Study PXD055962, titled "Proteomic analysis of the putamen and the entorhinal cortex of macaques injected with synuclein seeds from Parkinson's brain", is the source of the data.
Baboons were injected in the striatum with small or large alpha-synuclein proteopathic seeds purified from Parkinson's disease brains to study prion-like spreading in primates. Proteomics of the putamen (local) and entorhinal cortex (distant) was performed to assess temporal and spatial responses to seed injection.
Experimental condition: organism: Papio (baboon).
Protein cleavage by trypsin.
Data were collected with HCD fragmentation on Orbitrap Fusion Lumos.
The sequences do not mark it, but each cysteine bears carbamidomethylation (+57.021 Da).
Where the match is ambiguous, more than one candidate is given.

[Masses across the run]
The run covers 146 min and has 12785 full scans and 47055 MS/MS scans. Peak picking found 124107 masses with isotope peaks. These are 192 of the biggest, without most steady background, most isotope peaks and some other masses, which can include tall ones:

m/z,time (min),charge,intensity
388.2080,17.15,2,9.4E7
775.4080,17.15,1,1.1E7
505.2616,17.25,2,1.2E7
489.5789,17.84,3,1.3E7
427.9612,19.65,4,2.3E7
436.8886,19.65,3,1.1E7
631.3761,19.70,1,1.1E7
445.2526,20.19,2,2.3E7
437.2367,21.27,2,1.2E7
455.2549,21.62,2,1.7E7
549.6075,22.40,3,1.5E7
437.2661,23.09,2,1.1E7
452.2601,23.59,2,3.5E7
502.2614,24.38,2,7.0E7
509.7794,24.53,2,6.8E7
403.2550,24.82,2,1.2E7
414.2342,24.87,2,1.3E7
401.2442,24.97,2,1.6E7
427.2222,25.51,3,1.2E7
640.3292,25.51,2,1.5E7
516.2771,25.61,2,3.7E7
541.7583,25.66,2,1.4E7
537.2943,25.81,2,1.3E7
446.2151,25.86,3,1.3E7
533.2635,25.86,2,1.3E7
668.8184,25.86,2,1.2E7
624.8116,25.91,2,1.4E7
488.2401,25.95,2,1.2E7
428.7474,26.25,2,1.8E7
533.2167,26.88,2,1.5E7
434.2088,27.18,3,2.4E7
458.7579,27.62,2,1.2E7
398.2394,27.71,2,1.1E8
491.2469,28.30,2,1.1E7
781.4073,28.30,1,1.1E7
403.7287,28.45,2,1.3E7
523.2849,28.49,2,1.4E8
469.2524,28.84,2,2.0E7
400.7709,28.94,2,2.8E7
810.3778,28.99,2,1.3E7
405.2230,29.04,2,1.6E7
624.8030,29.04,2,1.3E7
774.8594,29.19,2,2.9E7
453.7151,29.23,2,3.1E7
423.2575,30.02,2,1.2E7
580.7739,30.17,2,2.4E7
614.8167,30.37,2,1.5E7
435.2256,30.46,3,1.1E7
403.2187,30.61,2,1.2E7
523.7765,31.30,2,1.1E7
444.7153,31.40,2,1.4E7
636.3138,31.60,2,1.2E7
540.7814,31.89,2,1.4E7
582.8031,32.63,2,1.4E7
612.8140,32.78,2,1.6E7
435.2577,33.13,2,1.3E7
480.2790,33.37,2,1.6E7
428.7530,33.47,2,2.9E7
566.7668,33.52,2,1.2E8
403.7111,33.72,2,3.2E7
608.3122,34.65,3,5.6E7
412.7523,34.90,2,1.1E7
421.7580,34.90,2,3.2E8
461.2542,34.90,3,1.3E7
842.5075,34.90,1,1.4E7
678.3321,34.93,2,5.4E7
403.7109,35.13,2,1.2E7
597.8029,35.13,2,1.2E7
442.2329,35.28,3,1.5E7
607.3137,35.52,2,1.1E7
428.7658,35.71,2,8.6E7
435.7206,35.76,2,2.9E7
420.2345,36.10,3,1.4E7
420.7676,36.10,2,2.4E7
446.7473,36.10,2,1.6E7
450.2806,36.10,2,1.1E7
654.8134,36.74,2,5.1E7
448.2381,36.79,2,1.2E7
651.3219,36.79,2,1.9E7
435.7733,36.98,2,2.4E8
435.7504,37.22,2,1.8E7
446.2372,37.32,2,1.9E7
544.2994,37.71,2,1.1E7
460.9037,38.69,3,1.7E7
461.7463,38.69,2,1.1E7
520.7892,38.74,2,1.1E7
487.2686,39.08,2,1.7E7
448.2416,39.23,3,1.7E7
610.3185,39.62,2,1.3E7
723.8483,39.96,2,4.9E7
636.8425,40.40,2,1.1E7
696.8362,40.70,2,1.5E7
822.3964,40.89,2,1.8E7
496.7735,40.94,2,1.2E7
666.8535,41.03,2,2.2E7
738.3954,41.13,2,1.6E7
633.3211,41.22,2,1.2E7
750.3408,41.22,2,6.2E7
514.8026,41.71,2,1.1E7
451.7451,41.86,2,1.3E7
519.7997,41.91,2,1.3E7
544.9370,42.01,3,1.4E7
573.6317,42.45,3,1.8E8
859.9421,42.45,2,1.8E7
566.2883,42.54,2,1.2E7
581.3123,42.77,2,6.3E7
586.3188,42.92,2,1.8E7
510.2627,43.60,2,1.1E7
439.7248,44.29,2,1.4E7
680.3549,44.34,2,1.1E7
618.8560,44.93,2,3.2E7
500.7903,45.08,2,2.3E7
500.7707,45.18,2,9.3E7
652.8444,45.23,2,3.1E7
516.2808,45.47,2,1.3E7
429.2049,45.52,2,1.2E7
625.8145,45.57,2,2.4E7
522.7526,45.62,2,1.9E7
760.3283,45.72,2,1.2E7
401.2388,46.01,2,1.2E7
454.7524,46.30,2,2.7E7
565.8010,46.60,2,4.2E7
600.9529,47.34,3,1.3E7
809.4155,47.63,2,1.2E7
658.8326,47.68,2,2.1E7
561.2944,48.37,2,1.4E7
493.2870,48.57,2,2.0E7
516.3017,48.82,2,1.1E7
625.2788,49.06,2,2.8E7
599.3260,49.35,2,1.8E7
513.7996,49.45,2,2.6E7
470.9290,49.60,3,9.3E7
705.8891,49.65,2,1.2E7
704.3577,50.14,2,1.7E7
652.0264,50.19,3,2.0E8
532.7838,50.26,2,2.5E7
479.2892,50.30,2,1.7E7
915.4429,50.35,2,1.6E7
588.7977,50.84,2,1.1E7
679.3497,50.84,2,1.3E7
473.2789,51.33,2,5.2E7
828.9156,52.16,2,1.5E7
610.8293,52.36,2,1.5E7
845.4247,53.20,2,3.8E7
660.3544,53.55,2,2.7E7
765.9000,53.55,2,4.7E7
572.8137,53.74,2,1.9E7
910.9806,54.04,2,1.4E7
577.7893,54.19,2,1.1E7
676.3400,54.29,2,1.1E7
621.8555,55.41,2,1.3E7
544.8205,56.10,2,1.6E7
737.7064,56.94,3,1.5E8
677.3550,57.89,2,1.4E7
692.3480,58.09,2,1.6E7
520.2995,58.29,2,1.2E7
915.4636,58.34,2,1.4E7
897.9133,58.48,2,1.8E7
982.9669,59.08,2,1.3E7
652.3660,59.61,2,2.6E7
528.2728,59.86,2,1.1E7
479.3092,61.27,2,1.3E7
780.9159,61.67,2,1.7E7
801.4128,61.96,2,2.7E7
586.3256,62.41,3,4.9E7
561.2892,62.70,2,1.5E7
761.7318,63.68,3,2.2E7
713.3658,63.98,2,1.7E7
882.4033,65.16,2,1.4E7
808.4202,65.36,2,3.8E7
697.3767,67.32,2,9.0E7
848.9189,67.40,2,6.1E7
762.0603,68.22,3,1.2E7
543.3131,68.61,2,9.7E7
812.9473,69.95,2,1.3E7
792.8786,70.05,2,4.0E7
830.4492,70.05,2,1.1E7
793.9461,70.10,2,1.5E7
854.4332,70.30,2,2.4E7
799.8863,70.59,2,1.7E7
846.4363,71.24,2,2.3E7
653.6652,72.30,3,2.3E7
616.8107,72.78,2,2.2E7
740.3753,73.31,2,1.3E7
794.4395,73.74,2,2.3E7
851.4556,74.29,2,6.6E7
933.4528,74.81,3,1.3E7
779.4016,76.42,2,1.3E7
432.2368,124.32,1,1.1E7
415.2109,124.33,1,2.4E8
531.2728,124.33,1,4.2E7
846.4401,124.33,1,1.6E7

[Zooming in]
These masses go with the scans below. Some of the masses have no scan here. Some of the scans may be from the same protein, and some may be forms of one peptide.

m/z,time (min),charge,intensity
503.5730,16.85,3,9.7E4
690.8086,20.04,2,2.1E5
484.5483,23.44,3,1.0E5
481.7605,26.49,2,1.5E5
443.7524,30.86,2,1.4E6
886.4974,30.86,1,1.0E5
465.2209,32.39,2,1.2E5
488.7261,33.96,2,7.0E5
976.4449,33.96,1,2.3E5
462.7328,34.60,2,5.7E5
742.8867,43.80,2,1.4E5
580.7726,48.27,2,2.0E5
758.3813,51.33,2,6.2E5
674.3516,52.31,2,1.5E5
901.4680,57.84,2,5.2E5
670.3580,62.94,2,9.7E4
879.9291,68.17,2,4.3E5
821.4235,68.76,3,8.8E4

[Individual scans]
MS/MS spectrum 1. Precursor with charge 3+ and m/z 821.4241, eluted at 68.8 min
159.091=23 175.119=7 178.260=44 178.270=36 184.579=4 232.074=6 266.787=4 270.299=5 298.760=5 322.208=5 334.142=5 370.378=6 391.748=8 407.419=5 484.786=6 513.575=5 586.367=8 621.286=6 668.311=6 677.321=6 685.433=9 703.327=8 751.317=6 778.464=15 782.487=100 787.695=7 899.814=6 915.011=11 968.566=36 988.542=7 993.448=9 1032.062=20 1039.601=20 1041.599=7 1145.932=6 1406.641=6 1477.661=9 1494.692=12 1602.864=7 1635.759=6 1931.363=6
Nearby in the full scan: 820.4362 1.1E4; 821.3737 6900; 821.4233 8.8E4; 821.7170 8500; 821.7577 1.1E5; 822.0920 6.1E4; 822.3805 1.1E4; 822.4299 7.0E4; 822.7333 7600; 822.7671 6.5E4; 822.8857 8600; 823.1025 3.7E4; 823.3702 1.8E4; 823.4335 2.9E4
Assignments:
m/z 159.091: W immonium
m/z 175.119: y1
m/z 232.074: internal CA
m/z 391.748: y7^2+
m/z 484.786: y8^2+
m/z 586.367: y5
m/z 685.433: y6
m/z 703.327: b14-H2O^2+
m/z 782.487: y7
m/z 968.566: y8
m/z 993.448: b9-NH3
m/z 1039.601: y9
m/z 1406.641: b14-NH3
m/z 1477.661: b15-NH3
m/z 1494.692: b15
Peptide: QIEGHTICALGDGAAWPVQGLIR (0.90)
From: NADH dehydrogenase [ubiquinone] flavoprotein 1, mitochondrial (NDUFV1, A0A096NAW2, Papio anubis)

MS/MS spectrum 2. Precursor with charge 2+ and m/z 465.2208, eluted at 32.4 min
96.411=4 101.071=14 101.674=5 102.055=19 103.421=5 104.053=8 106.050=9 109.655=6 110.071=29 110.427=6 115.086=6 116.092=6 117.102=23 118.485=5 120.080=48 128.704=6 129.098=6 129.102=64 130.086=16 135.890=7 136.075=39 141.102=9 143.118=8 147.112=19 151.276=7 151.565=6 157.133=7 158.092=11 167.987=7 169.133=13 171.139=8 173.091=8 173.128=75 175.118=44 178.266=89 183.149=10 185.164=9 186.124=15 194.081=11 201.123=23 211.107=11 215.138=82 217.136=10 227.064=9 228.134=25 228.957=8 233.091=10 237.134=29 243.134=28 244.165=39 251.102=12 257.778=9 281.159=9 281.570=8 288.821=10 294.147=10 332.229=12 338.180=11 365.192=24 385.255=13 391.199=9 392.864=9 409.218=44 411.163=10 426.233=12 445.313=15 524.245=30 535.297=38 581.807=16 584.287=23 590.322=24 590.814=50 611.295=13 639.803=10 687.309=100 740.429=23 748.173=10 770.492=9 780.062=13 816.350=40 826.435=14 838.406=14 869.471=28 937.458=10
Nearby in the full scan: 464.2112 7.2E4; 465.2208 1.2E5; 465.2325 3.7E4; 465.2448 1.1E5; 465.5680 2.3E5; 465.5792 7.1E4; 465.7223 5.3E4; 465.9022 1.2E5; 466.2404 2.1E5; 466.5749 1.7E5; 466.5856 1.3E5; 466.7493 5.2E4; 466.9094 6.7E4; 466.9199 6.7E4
Assignments:
m/z 102.055: E immonium
m/z 136.075: Y immonium
m/z 158.092: y1-NH3
m/z 175.118: y1
m/z 215.138: a2
m/z 243.134: b2
m/z 338.180: y2
m/z 409.218: y3
m/z 524.245: y4
m/z 687.309: y5
m/z 816.350: y6
Peptide: LEYDAYR (0.85); else IEYDAYR (0.10)
The sequence fits with Ile and with Leu.
From: ARF interacting protein 2 (ARFIP2, A0A2I3MRN4, Papio anubis)

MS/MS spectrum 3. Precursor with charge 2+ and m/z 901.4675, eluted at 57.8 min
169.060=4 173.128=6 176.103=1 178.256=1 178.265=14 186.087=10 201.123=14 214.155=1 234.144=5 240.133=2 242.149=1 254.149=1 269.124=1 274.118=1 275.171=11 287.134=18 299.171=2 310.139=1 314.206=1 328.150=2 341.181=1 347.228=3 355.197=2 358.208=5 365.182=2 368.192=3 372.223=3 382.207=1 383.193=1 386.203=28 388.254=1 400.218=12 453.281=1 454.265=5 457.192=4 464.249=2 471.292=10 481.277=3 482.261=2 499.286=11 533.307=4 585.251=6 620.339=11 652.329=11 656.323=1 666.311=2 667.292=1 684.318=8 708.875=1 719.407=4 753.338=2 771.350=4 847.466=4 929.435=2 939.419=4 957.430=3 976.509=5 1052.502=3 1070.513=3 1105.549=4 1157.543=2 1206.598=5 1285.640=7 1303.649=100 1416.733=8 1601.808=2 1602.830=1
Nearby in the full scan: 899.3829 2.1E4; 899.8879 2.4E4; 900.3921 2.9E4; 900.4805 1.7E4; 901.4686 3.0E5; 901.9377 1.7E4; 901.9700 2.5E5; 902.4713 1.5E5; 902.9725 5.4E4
Assignments:
m/z 173.128: a2
m/z 186.087: internal GQ
m/z 201.123: b2
m/z 214.155: internal QI-CO
m/z 234.144: y2
m/z 240.133: b3-H2O
m/z 242.149: internal QI
m/z 269.124: internal TGQ-H2O
m/z 274.118: internal SW
m/z 287.134: internal TGQ
m/z 299.171: internal GQI
m/z 310.139: internal PTE-H2O
m/z 328.150: internal PTE
m/z 347.228: y3
m/z 358.208: a4
m/z 368.192: b4-H2O
m/z 386.203: b4
m/z 400.218: internal TGQI
m/z 457.192: internal PTEE
m/z 471.292: a5
m/z 481.277: b5-H2O
m/z 482.261: b5-NH3
m/z 499.286: b5
m/z 533.307: y4
m/z 585.251: internal PTEEQ
m/z 620.339: y5
m/z 652.329: y11^2+
m/z 684.318: internal PTEEQV
m/z 708.875: y12^2+
m/z 719.407: y6
m/z 847.466: y7
m/z 976.509: y8
m/z 1105.549: y9
m/z 1206.598: y10
m/z 1285.640: y11-H2O
m/z 1303.649: y11
m/z 1416.733: y12
m/z 1601.808: y14
Peptide: VTGQIPTEEQVSWLSK (0.99)
From: Citrate synthase (CS, A0A2I3LP12, Papio anubis)

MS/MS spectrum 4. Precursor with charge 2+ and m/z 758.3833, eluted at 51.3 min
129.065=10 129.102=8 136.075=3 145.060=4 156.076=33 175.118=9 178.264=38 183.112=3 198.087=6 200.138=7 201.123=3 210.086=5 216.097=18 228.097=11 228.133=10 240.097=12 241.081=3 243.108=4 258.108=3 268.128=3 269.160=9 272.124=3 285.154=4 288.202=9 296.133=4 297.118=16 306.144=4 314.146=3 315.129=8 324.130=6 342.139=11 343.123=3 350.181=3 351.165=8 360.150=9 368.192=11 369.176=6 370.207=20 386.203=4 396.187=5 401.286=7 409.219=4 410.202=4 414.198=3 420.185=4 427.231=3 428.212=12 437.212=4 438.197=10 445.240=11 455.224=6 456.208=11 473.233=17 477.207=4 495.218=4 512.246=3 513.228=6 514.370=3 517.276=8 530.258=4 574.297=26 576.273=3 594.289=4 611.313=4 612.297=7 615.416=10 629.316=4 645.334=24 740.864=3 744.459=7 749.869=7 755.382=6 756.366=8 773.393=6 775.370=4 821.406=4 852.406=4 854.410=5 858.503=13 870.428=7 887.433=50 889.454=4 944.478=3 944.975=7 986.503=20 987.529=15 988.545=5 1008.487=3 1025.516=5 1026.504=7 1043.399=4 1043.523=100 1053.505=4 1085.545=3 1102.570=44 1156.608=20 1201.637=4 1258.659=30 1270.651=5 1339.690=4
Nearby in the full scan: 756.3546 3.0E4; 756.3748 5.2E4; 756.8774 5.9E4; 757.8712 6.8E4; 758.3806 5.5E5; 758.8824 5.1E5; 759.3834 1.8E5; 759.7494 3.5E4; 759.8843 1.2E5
Assignments:
m/z 175.118: y1
m/z 240.097: b2-H2O
m/z 241.081: b2-NH3
m/z 258.108: b2
m/z 272.124: internal GVD
m/z 285.154: internal QGV
m/z 288.202: y2
m/z 297.118: b3-H2O
m/z 315.129: b3
m/z 386.203: a4
m/z 396.187: b4-H2O
m/z 401.286: y3
m/z 414.198: b4
m/z 514.370: y4
m/z 615.416: y5
m/z 744.459: y6
m/z 749.869: p-NH3^2+
m/z 858.503: y7
m/z 1085.545: y9-NH3
m/z 1102.570: y9
m/z 1201.637: y10
m/z 1258.659: y11
Peptide: EQGVDENETLLLR (0.99)
From: Talin 2 (A0A096NM98, Papio anubis)

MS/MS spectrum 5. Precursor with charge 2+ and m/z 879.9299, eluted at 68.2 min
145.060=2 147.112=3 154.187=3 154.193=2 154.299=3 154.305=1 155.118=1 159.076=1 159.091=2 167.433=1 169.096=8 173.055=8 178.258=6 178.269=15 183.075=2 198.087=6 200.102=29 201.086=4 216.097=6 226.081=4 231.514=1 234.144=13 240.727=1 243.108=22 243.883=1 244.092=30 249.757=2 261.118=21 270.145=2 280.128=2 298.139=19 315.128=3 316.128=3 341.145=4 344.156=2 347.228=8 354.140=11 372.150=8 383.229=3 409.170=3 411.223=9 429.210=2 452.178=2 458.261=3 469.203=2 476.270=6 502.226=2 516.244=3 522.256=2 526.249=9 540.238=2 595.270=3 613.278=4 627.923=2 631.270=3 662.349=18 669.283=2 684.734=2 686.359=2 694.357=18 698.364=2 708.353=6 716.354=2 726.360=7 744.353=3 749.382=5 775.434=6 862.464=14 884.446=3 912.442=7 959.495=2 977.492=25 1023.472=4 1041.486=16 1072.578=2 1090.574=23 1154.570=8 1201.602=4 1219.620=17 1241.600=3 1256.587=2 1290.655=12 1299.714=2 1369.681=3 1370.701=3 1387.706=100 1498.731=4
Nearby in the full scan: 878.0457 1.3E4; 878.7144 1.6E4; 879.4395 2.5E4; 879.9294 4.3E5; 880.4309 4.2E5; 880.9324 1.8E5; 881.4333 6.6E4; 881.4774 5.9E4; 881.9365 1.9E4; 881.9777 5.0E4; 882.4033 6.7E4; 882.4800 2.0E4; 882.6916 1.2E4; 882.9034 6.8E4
Assignments:
m/z 145.060: a2
m/z 147.112: y1
m/z 159.091: W immonium
m/z 169.096: internal PA
m/z 173.055: b2
m/z 183.075: internal AE-H2O
m/z 200.102: internal AQ
m/z 201.086: internal AE
m/z 216.097: a3
m/z 226.081: b3-H2O
m/z 234.144: y2
m/z 244.092: b3
m/z 280.128: internal PAE-H2O
m/z 298.139: internal PAE
m/z 315.128: internal DAQ
m/z 316.128: internal WE
m/z 344.156: a4
m/z 347.228: y3
m/z 354.140: b4-H2O
m/z 372.150: b4
m/z 411.223: internal PAEI
m/z 429.210: internal LWE
m/z 452.178: b5-NH3
m/z 458.261: y4-H2O
m/z 469.203: b5
m/z 476.270: y4
m/z 502.226: internal DSLW
m/z 516.244: internal SLWE
m/z 526.249: internal PAEID
m/z 540.238: b6
m/z 613.278: internal PAEIDS
m/z 662.349: y5
m/z 669.283: b7
m/z 694.357: y12^2+
m/z 749.382: y13-H2O^2+
m/z 775.434: y6
m/z 862.464: y7
m/z 977.492: y8
m/z 1090.574: y9
m/z 1201.602: y10-H2O
m/z 1219.620: y10
m/z 1290.655: y11
m/z 1387.706: y12
m/z 1498.731: y13-NH3
Peptide: GDAQPAEIDSLWEISK (0.99)
From: NADH dehydrogenase [ubiquinone] flavoprotein 1, mitochondrial (NDUFV1, A0A096NAW2, Papio anubis)

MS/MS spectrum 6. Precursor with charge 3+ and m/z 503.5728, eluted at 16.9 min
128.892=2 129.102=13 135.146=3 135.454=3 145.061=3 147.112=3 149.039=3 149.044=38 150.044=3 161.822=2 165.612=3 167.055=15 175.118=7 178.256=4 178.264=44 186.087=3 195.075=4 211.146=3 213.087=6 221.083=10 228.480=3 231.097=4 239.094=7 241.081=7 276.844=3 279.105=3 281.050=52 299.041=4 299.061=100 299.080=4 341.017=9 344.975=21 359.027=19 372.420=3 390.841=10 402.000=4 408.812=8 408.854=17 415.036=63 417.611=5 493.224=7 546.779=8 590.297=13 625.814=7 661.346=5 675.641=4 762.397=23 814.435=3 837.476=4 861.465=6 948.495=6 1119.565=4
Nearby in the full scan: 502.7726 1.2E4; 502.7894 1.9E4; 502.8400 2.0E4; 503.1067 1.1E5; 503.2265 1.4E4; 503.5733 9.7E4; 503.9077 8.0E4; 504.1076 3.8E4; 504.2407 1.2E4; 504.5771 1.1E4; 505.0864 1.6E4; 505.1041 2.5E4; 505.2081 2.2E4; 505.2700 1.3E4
Assignments:
m/z 129.102: y1-H2O
m/z 147.112: y1
m/z 231.097: a2
m/z 241.081: b2-H2O
m/z 546.779: y11^2+
m/z 590.297: y12^2+
m/z 625.814: y13^2+
m/z 661.346: y6
m/z 762.397: y7
m/z 861.465: y8
m/z 948.495: y9
Peptide: EEASGSSVTADEAKK (0.90)
From: X-ray repair cross-complementing protein 5 (XRCC5, A0A096NGP9, Papio anubis)

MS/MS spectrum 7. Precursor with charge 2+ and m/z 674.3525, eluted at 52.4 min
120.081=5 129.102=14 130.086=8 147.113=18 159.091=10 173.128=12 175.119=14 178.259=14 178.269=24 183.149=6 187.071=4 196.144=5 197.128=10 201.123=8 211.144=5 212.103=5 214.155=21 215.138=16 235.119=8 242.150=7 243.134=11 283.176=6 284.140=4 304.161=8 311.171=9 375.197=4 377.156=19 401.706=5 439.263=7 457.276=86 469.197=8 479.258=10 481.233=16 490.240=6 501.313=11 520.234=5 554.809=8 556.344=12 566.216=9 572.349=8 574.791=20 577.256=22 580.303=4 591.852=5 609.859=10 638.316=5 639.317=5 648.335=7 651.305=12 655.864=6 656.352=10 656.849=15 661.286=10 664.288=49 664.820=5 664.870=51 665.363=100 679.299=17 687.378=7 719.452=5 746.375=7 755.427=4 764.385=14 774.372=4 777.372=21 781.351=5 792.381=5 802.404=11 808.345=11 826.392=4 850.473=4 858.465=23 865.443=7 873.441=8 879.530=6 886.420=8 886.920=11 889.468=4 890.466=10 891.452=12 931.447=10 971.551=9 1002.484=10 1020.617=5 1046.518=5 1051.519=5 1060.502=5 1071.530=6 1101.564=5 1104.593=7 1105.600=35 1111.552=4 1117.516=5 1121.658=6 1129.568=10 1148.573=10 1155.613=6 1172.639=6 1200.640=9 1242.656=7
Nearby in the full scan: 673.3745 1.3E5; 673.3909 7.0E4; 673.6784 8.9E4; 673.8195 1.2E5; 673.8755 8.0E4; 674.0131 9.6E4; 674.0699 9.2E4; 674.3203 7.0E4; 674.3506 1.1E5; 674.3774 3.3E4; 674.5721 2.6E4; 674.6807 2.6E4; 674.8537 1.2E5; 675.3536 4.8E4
Assignments:
m/z 175.119: y1
m/z 212.103: a2
m/z 304.161: y2
m/z 375.197: y3
m/z 377.156: b3
m/z 490.240: b4
m/z 554.809: y9^2+
m/z 858.465: y7
m/z 971.551: y8
Peptide: (pyro)-QQHIEQLLAER (0.90)
From: CAP-Gly domain containing linker protein 2 (CLIP2, A0A096MZQ8, Papio anubis)

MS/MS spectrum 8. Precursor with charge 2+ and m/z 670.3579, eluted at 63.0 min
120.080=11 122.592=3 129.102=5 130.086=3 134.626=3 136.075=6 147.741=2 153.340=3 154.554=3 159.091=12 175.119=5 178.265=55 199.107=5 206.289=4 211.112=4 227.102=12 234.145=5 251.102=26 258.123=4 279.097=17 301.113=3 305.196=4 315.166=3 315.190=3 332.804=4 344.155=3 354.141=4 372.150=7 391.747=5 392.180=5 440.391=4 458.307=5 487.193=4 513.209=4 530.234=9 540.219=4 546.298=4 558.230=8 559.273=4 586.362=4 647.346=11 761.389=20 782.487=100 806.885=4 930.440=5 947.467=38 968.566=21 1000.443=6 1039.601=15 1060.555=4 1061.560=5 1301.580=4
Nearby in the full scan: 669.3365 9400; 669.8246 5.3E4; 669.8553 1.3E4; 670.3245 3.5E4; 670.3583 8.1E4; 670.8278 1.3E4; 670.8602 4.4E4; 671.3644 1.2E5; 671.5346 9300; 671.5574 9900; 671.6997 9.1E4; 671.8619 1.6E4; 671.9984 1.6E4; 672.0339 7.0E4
Against scan 1, the neutral mass is about 1122.55 Da lighter. Recurring here: scan 1's y1, y5, y7, y7^2+, y8 and y9. Moved by the same mass: that scan's b15 to 372.150 (b5 here).
Assignments:
m/z 159.091: W immonium
m/z 175.119: y1
m/z 301.113: b4
m/z 344.155: a5
m/z 354.141: b5-H2O
m/z 372.150: b5
m/z 391.747: y7^2+
m/z 458.307: y4
m/z 530.234: a6
m/z 540.219: b6-H2O
m/z 558.230: b6
m/z 586.362: y5
m/z 782.487: y7
m/z 968.566: y8
m/z 1039.601: y9
Peptide: GDGAAWPVQGLIR (0.99)
From: NADH dehydrogenase [ubiquinone] flavoprotein 1, mitochondrial (NDUFV1, A0A096NAW2, Papio anubis)

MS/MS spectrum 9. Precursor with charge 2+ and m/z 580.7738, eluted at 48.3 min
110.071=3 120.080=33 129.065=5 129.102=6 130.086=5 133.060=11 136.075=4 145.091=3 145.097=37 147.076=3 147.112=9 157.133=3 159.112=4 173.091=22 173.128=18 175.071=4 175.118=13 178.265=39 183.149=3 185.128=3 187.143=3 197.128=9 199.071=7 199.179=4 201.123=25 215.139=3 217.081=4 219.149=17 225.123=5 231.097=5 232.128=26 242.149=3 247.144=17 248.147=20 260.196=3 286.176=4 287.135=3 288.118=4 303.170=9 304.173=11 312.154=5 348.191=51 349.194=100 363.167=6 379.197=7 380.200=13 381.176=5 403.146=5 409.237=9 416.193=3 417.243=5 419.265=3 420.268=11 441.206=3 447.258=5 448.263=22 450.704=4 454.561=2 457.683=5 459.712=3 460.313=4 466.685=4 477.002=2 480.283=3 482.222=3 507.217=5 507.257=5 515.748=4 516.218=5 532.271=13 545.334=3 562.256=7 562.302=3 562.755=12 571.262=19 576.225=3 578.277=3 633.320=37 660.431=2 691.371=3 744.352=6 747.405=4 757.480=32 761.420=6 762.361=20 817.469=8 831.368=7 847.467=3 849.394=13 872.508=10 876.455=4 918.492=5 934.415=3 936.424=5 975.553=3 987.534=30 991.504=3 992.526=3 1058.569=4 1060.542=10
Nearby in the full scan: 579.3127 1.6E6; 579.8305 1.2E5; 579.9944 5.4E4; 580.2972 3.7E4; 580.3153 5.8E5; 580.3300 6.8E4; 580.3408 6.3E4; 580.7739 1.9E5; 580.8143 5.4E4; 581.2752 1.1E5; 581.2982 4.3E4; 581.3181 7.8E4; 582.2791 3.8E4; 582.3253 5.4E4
Assignments:
m/z 175.118: y1
m/z 197.128: a2
m/z 225.123: b2
m/z 287.135: y2-NH3
m/z 312.154: b3
m/z 381.176: b4-H2O
m/z 416.193: y7-H2O^2+
m/z 417.243: y3
m/z 459.712: y8-H2O^2+
m/z 532.271: y4
m/z 633.320: y5
m/z 744.352: y6-H2O
m/z 762.361: y6
m/z 849.394: y7
m/z 936.424: y8
Peptide: (pyro)-QLSSETDLER (0.99)
From: Wolframin (WFS1, A0A8I5NSY6, Papio anubis)

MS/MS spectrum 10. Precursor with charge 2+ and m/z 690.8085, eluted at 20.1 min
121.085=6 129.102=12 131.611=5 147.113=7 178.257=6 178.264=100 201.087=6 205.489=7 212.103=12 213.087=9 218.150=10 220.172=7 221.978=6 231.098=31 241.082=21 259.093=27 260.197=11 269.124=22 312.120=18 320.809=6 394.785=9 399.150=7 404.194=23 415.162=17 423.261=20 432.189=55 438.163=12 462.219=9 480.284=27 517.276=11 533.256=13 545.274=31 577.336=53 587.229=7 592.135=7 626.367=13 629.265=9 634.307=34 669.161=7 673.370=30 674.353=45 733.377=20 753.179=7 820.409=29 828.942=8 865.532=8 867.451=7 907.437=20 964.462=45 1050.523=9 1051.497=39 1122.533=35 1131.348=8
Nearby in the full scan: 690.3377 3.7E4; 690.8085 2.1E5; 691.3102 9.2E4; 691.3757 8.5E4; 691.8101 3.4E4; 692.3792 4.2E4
Against scan 6, this peptide measures about 128.09 Da lighter. Recurring here: that scan's y1. Moved by the same mass: that scan's y6 to 533.256 (y5 here), y7 to 634.307 (y6 here), y8 to 733.377 (y7 here), y9 to 820.409 (y8 here).
Assignments:
m/z 129.102: y1-H2O
m/z 147.113: y1
m/z 218.150: y2
m/z 231.098: a2
m/z 241.082: b2-H2O
m/z 259.093: b2
m/z 312.120: b3-H2O
m/z 399.150: b4-H2O
m/z 462.219: y4
m/z 533.256: y5
m/z 634.307: y6
m/z 733.377: y7
m/z 820.409: y8
m/z 907.437: y9
m/z 964.462: y10
m/z 1051.497: y11
m/z 1122.533: y12
Peptide: EEASGSSVTADEAK (0.99)
From: X-ray repair cross-complementing protein 5 (XRCC5, A0A096NGP9, Papio anubis)

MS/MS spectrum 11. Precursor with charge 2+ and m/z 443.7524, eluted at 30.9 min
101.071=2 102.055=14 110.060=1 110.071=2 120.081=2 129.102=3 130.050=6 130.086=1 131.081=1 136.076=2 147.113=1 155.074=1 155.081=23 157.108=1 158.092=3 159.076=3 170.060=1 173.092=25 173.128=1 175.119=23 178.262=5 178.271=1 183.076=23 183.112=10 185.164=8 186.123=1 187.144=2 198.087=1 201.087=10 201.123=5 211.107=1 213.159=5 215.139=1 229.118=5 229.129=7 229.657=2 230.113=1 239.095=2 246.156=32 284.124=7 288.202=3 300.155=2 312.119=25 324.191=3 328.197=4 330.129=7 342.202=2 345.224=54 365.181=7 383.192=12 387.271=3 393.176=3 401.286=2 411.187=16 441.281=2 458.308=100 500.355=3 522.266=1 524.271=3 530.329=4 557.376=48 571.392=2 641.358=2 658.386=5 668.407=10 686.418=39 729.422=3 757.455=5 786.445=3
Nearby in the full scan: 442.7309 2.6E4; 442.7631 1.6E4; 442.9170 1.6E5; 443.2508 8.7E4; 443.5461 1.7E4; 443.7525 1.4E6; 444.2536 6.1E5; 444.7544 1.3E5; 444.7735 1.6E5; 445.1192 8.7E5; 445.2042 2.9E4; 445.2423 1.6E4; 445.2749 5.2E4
Assignments:
m/z 102.055: a1
m/z 157.108: y1-H2O
m/z 158.092: y1-NH3
m/z 173.092: a2
m/z 175.119: y1
m/z 183.076: b2-H2O
m/z 185.164: internal VL-CO
m/z 201.087: b2
m/z 201.123: internal EV-CO
m/z 211.107: internal EV-H2O
m/z 213.159: internal VL
m/z 229.118: internal EV
m/z 229.129: y2-NH3
m/z 229.657: y4^2+
m/z 246.156: y2
m/z 300.155: internal AEV
m/z 312.119: b3-H2O
m/z 324.191: internal EVL-H2O
m/z 328.197: y3-NH3
m/z 330.129: b3
m/z 342.202: internal EVL
m/z 345.224: y3
m/z 411.187: b4-H2O
m/z 441.281: y4-NH3
m/z 458.308: y4
m/z 524.271: b5-H2O
m/z 557.376: y5
m/z 668.407: y6-H2O
m/z 686.418: y6
m/z 757.455: y7
Peptide: EAEVLVAR (0.99)
From: Brevican core protein (BCAN, A0A096NDK6, Papio anubis)

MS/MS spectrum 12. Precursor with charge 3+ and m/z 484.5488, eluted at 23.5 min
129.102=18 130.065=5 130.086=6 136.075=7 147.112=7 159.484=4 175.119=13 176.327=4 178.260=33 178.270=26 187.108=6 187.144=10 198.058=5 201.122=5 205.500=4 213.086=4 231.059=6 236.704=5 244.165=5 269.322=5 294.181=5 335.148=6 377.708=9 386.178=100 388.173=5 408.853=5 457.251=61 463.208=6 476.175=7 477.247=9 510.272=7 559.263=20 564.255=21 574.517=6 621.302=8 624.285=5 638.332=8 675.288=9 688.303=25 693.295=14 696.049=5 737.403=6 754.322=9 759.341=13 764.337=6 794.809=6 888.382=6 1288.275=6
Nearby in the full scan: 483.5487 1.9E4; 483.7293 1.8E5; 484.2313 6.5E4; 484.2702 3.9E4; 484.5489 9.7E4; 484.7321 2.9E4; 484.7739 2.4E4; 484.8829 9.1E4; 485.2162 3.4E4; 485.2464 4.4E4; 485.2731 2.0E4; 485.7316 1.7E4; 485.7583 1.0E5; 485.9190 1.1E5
Assignments:
m/z 175.119: y1
m/z 335.148: y2
m/z 463.208: y3
m/z 559.263: b4
m/z 564.255: y4
m/z 675.288: y5-H2O
m/z 688.303: b5
m/z 693.295: y5
m/z 759.341: b6
m/z 764.337: y6
m/z 888.382: b7
Peptide: RSWEEAETQCR (0.99)
From: Brevican core protein (BCAN, A0A096NDK6, Papio anubis)

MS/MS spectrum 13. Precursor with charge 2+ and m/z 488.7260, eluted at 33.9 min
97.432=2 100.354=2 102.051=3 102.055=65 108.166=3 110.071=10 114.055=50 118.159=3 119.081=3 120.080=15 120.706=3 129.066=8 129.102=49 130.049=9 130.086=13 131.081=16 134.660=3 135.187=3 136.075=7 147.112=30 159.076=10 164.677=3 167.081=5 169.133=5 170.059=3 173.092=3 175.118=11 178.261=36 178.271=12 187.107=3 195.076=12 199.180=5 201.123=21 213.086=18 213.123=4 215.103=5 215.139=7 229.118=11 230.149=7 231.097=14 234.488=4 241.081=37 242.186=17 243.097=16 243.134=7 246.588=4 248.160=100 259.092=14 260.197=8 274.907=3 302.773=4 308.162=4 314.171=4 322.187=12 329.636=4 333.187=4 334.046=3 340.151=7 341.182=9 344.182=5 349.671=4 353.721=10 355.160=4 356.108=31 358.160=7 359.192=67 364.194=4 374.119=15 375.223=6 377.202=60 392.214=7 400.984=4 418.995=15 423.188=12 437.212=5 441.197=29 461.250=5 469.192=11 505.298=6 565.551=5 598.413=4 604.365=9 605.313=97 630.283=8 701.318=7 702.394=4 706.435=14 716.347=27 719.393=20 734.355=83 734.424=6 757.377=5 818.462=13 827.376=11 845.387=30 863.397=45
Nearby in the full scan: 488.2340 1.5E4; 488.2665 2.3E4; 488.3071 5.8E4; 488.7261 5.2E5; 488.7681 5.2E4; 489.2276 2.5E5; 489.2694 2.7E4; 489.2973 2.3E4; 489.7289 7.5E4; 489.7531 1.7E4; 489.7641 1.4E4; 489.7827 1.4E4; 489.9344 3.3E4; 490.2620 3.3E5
Assignments:
m/z 102.055: E immonium
m/z 114.055: b1
m/z 129.102: y1-H2O
m/z 130.086: y1-NH3
m/z 147.112: y1
m/z 201.123: internal DI-CO
m/z 213.086: internal ET-H2O
m/z 215.103: a2
m/z 215.139: internal IE-CO
m/z 229.118: internal DI
m/z 230.149: y2-H2O
m/z 231.097: internal ET
m/z 241.081: internal EE-H2O
m/z 243.097: b2
m/z 243.134: internal IE
m/z 248.160: y2
m/z 259.092: internal EE
m/z 340.151: internal EDI-H2O
m/z 344.182: internal IET
m/z 356.108: internal EED-H2O
m/z 358.160: internal EDI
m/z 359.192: y3-H2O
m/z 374.119: internal EED
m/z 377.202: y3
m/z 605.313: y5
m/z 716.347: y6-H2O
m/z 734.355: y6
m/z 845.387: y7-H2O
m/z 863.397: y7
Peptide: (ac)-AEEDIETK (0.99)
From: Cytochrome c oxidase subunit (COX6B1, A0A2I3N420, Papio anubis)

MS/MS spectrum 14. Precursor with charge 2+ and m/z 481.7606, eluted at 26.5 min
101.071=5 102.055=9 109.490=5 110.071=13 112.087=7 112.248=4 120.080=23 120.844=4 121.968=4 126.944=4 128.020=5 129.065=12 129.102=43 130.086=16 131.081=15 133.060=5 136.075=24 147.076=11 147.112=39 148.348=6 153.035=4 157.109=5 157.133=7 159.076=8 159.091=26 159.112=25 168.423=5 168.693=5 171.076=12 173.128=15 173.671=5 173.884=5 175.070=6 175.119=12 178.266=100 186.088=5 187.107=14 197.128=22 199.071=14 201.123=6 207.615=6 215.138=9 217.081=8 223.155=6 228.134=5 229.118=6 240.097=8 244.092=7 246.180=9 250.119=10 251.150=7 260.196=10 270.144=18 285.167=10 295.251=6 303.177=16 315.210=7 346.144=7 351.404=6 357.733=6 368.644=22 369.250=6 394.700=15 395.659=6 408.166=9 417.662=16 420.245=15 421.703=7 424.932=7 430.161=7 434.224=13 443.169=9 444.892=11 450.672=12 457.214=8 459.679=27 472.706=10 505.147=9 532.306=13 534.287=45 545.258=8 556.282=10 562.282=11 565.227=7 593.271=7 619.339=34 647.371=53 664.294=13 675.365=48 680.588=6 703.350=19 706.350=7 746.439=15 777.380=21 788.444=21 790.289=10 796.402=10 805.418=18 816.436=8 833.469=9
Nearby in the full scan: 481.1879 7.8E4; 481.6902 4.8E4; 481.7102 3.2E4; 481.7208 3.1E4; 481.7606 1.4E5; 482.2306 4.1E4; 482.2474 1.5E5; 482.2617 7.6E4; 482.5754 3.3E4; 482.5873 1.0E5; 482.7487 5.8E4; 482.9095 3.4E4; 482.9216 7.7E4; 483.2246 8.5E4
Assignments:
m/z 102.055: a1
m/z 129.102: y1-H2O
m/z 130.086: y1-NH3
m/z 147.112: y1
m/z 199.071: b2-H2O
m/z 217.081: b2
m/z 246.180: y2
m/z 420.245: y4
m/z 534.287: y5
m/z 647.371: y6
m/z 746.439: y7
m/z 833.469: y8
Peptide: ESVLNSSVK (0.99)
From: CAP-Gly domain containing linker protein 2 (CLIP2, A0A096MZQ8, Papio anubis)

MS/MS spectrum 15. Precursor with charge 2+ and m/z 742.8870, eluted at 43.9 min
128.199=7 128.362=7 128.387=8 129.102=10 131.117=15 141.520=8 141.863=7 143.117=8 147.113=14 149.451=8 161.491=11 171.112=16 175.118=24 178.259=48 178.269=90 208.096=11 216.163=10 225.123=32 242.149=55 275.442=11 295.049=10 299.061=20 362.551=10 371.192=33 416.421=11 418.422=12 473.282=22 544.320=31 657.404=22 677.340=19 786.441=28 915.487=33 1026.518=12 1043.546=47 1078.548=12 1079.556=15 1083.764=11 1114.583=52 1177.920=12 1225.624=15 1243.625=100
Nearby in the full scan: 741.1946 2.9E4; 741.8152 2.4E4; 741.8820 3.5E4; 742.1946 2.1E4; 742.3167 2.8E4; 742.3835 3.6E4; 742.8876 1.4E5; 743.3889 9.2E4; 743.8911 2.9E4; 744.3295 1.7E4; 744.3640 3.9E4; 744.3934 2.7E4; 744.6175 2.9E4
Assignments:
m/z 143.117: internal GL-CO
m/z 171.112: internal GL
m/z 175.118: y1
m/z 225.123: b2-NH3
m/z 242.149: b2
m/z 371.192: b3
m/z 473.282: y4
m/z 544.320: y5
m/z 657.404: y6
m/z 677.340: y12-H2O^2+
m/z 786.441: y7
m/z 915.487: y8
m/z 1026.518: y9-NH3
m/z 1043.546: y9
m/z 1114.583: y10
m/z 1225.624: y11-H2O
m/z 1243.625: y11
Peptide: LQEAQEELAGLQR (0.99)
From: CAP-Gly domain containing linker protein 2 (CLIP2, A0A096MZQ8, Papio anubis)

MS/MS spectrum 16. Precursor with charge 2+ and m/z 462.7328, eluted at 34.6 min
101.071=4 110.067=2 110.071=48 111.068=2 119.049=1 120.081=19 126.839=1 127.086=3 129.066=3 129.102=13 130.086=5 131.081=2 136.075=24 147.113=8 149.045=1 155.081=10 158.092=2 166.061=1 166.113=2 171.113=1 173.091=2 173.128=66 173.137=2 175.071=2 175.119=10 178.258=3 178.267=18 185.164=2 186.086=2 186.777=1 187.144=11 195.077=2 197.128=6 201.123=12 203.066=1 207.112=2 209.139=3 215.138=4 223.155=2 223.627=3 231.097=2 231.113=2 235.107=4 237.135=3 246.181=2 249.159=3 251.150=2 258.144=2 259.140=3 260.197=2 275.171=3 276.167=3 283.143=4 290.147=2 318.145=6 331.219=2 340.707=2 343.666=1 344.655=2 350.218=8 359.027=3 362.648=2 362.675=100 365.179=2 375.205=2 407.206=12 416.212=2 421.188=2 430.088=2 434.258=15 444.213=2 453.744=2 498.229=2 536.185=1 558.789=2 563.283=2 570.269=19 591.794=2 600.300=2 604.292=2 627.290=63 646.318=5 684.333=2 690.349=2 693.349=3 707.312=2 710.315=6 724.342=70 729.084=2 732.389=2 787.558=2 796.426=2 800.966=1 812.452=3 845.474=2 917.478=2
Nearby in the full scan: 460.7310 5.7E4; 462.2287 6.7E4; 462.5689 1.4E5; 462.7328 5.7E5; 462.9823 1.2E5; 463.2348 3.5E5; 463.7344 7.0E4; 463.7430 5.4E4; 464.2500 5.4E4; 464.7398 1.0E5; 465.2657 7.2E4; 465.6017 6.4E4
Assignments:
m/z 127.086: internal PG-CO
m/z 136.075: Y immonium
m/z 155.081: internal PG
m/z 158.092: y1-NH3
m/z 173.128: a2
m/z 175.119: y1
m/z 201.123: b2
m/z 259.140: y2-NH3
m/z 276.167: y2
m/z 318.145: internal PGY
m/z 362.675: y6^2+
m/z 407.206: y3
m/z 570.269: y4
m/z 627.290: y5
m/z 707.312: y6-NH3
m/z 724.342: y6
Peptide: SLPGYMTR (0.99)
From: Isocitrate dehydrogenase [NAD] subunit, mitochondrial (IDH3B, A0A2I3MNR4, Papio anubis)

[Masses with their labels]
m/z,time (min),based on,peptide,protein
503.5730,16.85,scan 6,EEASGSSVTADEAKK,XRCC5
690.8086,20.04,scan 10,EEASGSSVTADEAK,XRCC5
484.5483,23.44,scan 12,RSWEEAETQCR,BCAN
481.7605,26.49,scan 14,ESVLNSSVK,CLIP2
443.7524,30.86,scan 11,EAEVLVAR,BCAN
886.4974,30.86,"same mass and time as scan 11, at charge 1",EAEVLVAR,BCAN
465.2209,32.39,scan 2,LEYDAYR,ARFIP2
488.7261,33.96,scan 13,(ac)-AEEDIETK,COX6B1
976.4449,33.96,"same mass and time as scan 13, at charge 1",(ac)-AEEDIETK,COX6B1
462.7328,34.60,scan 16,SLPGYMTR,IDH3B
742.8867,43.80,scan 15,LQEAQEELAGLQR,CLIP2
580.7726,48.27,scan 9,(pyro)-QLSSETDLER,WFS1
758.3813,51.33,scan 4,EQGVDENETLLLR,Talin 2 (A0A096NM98)
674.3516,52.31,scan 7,(pyro)-QQHIEQLLAER,CLIP2
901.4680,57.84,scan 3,VTGQIPTEEQVSWLSK,Citrate synthase (A0A2I3LP12)
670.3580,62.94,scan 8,GDGAAWPVQGLIR,NDUFV1
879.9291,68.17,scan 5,GDAQPAEIDSLWEISK,NDUFV1
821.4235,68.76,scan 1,QIEGHTICALGDGAAWPVQGLIR,NDUFV1

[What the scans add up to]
- Scans 1, 5 and 8: 3 peptides of NADH dehydrogenase [ubiquinone] flavoprotein 1, mitochondrial (NDUFV1, A0A096NAW2, Papio anubis). These scans cover residues 402-440 of its 464 residues.
- Scans 6 and 10: 2 peptides of X-ray repair cross-complementing protein 5 (XRCC5, A0A096NGP9, Papio anubis). These scans cover residues 784-798 of its 861 residues.
- Scans 7, 14 and 15: 3 peptides of CAP-Gly domain containing linker protein 2 (CLIP2, A0A096MZQ8, Papio anubis). These scans cover residues 189-197, 365-375 and 689-701 of its 1046 residues.
- Scans 11 and 12: 2 peptides of Brevican core protein (BCAN, A0A096NDK6, Papio anubis). These scans cover residues 132-139 and 751-761 of its 962 residues.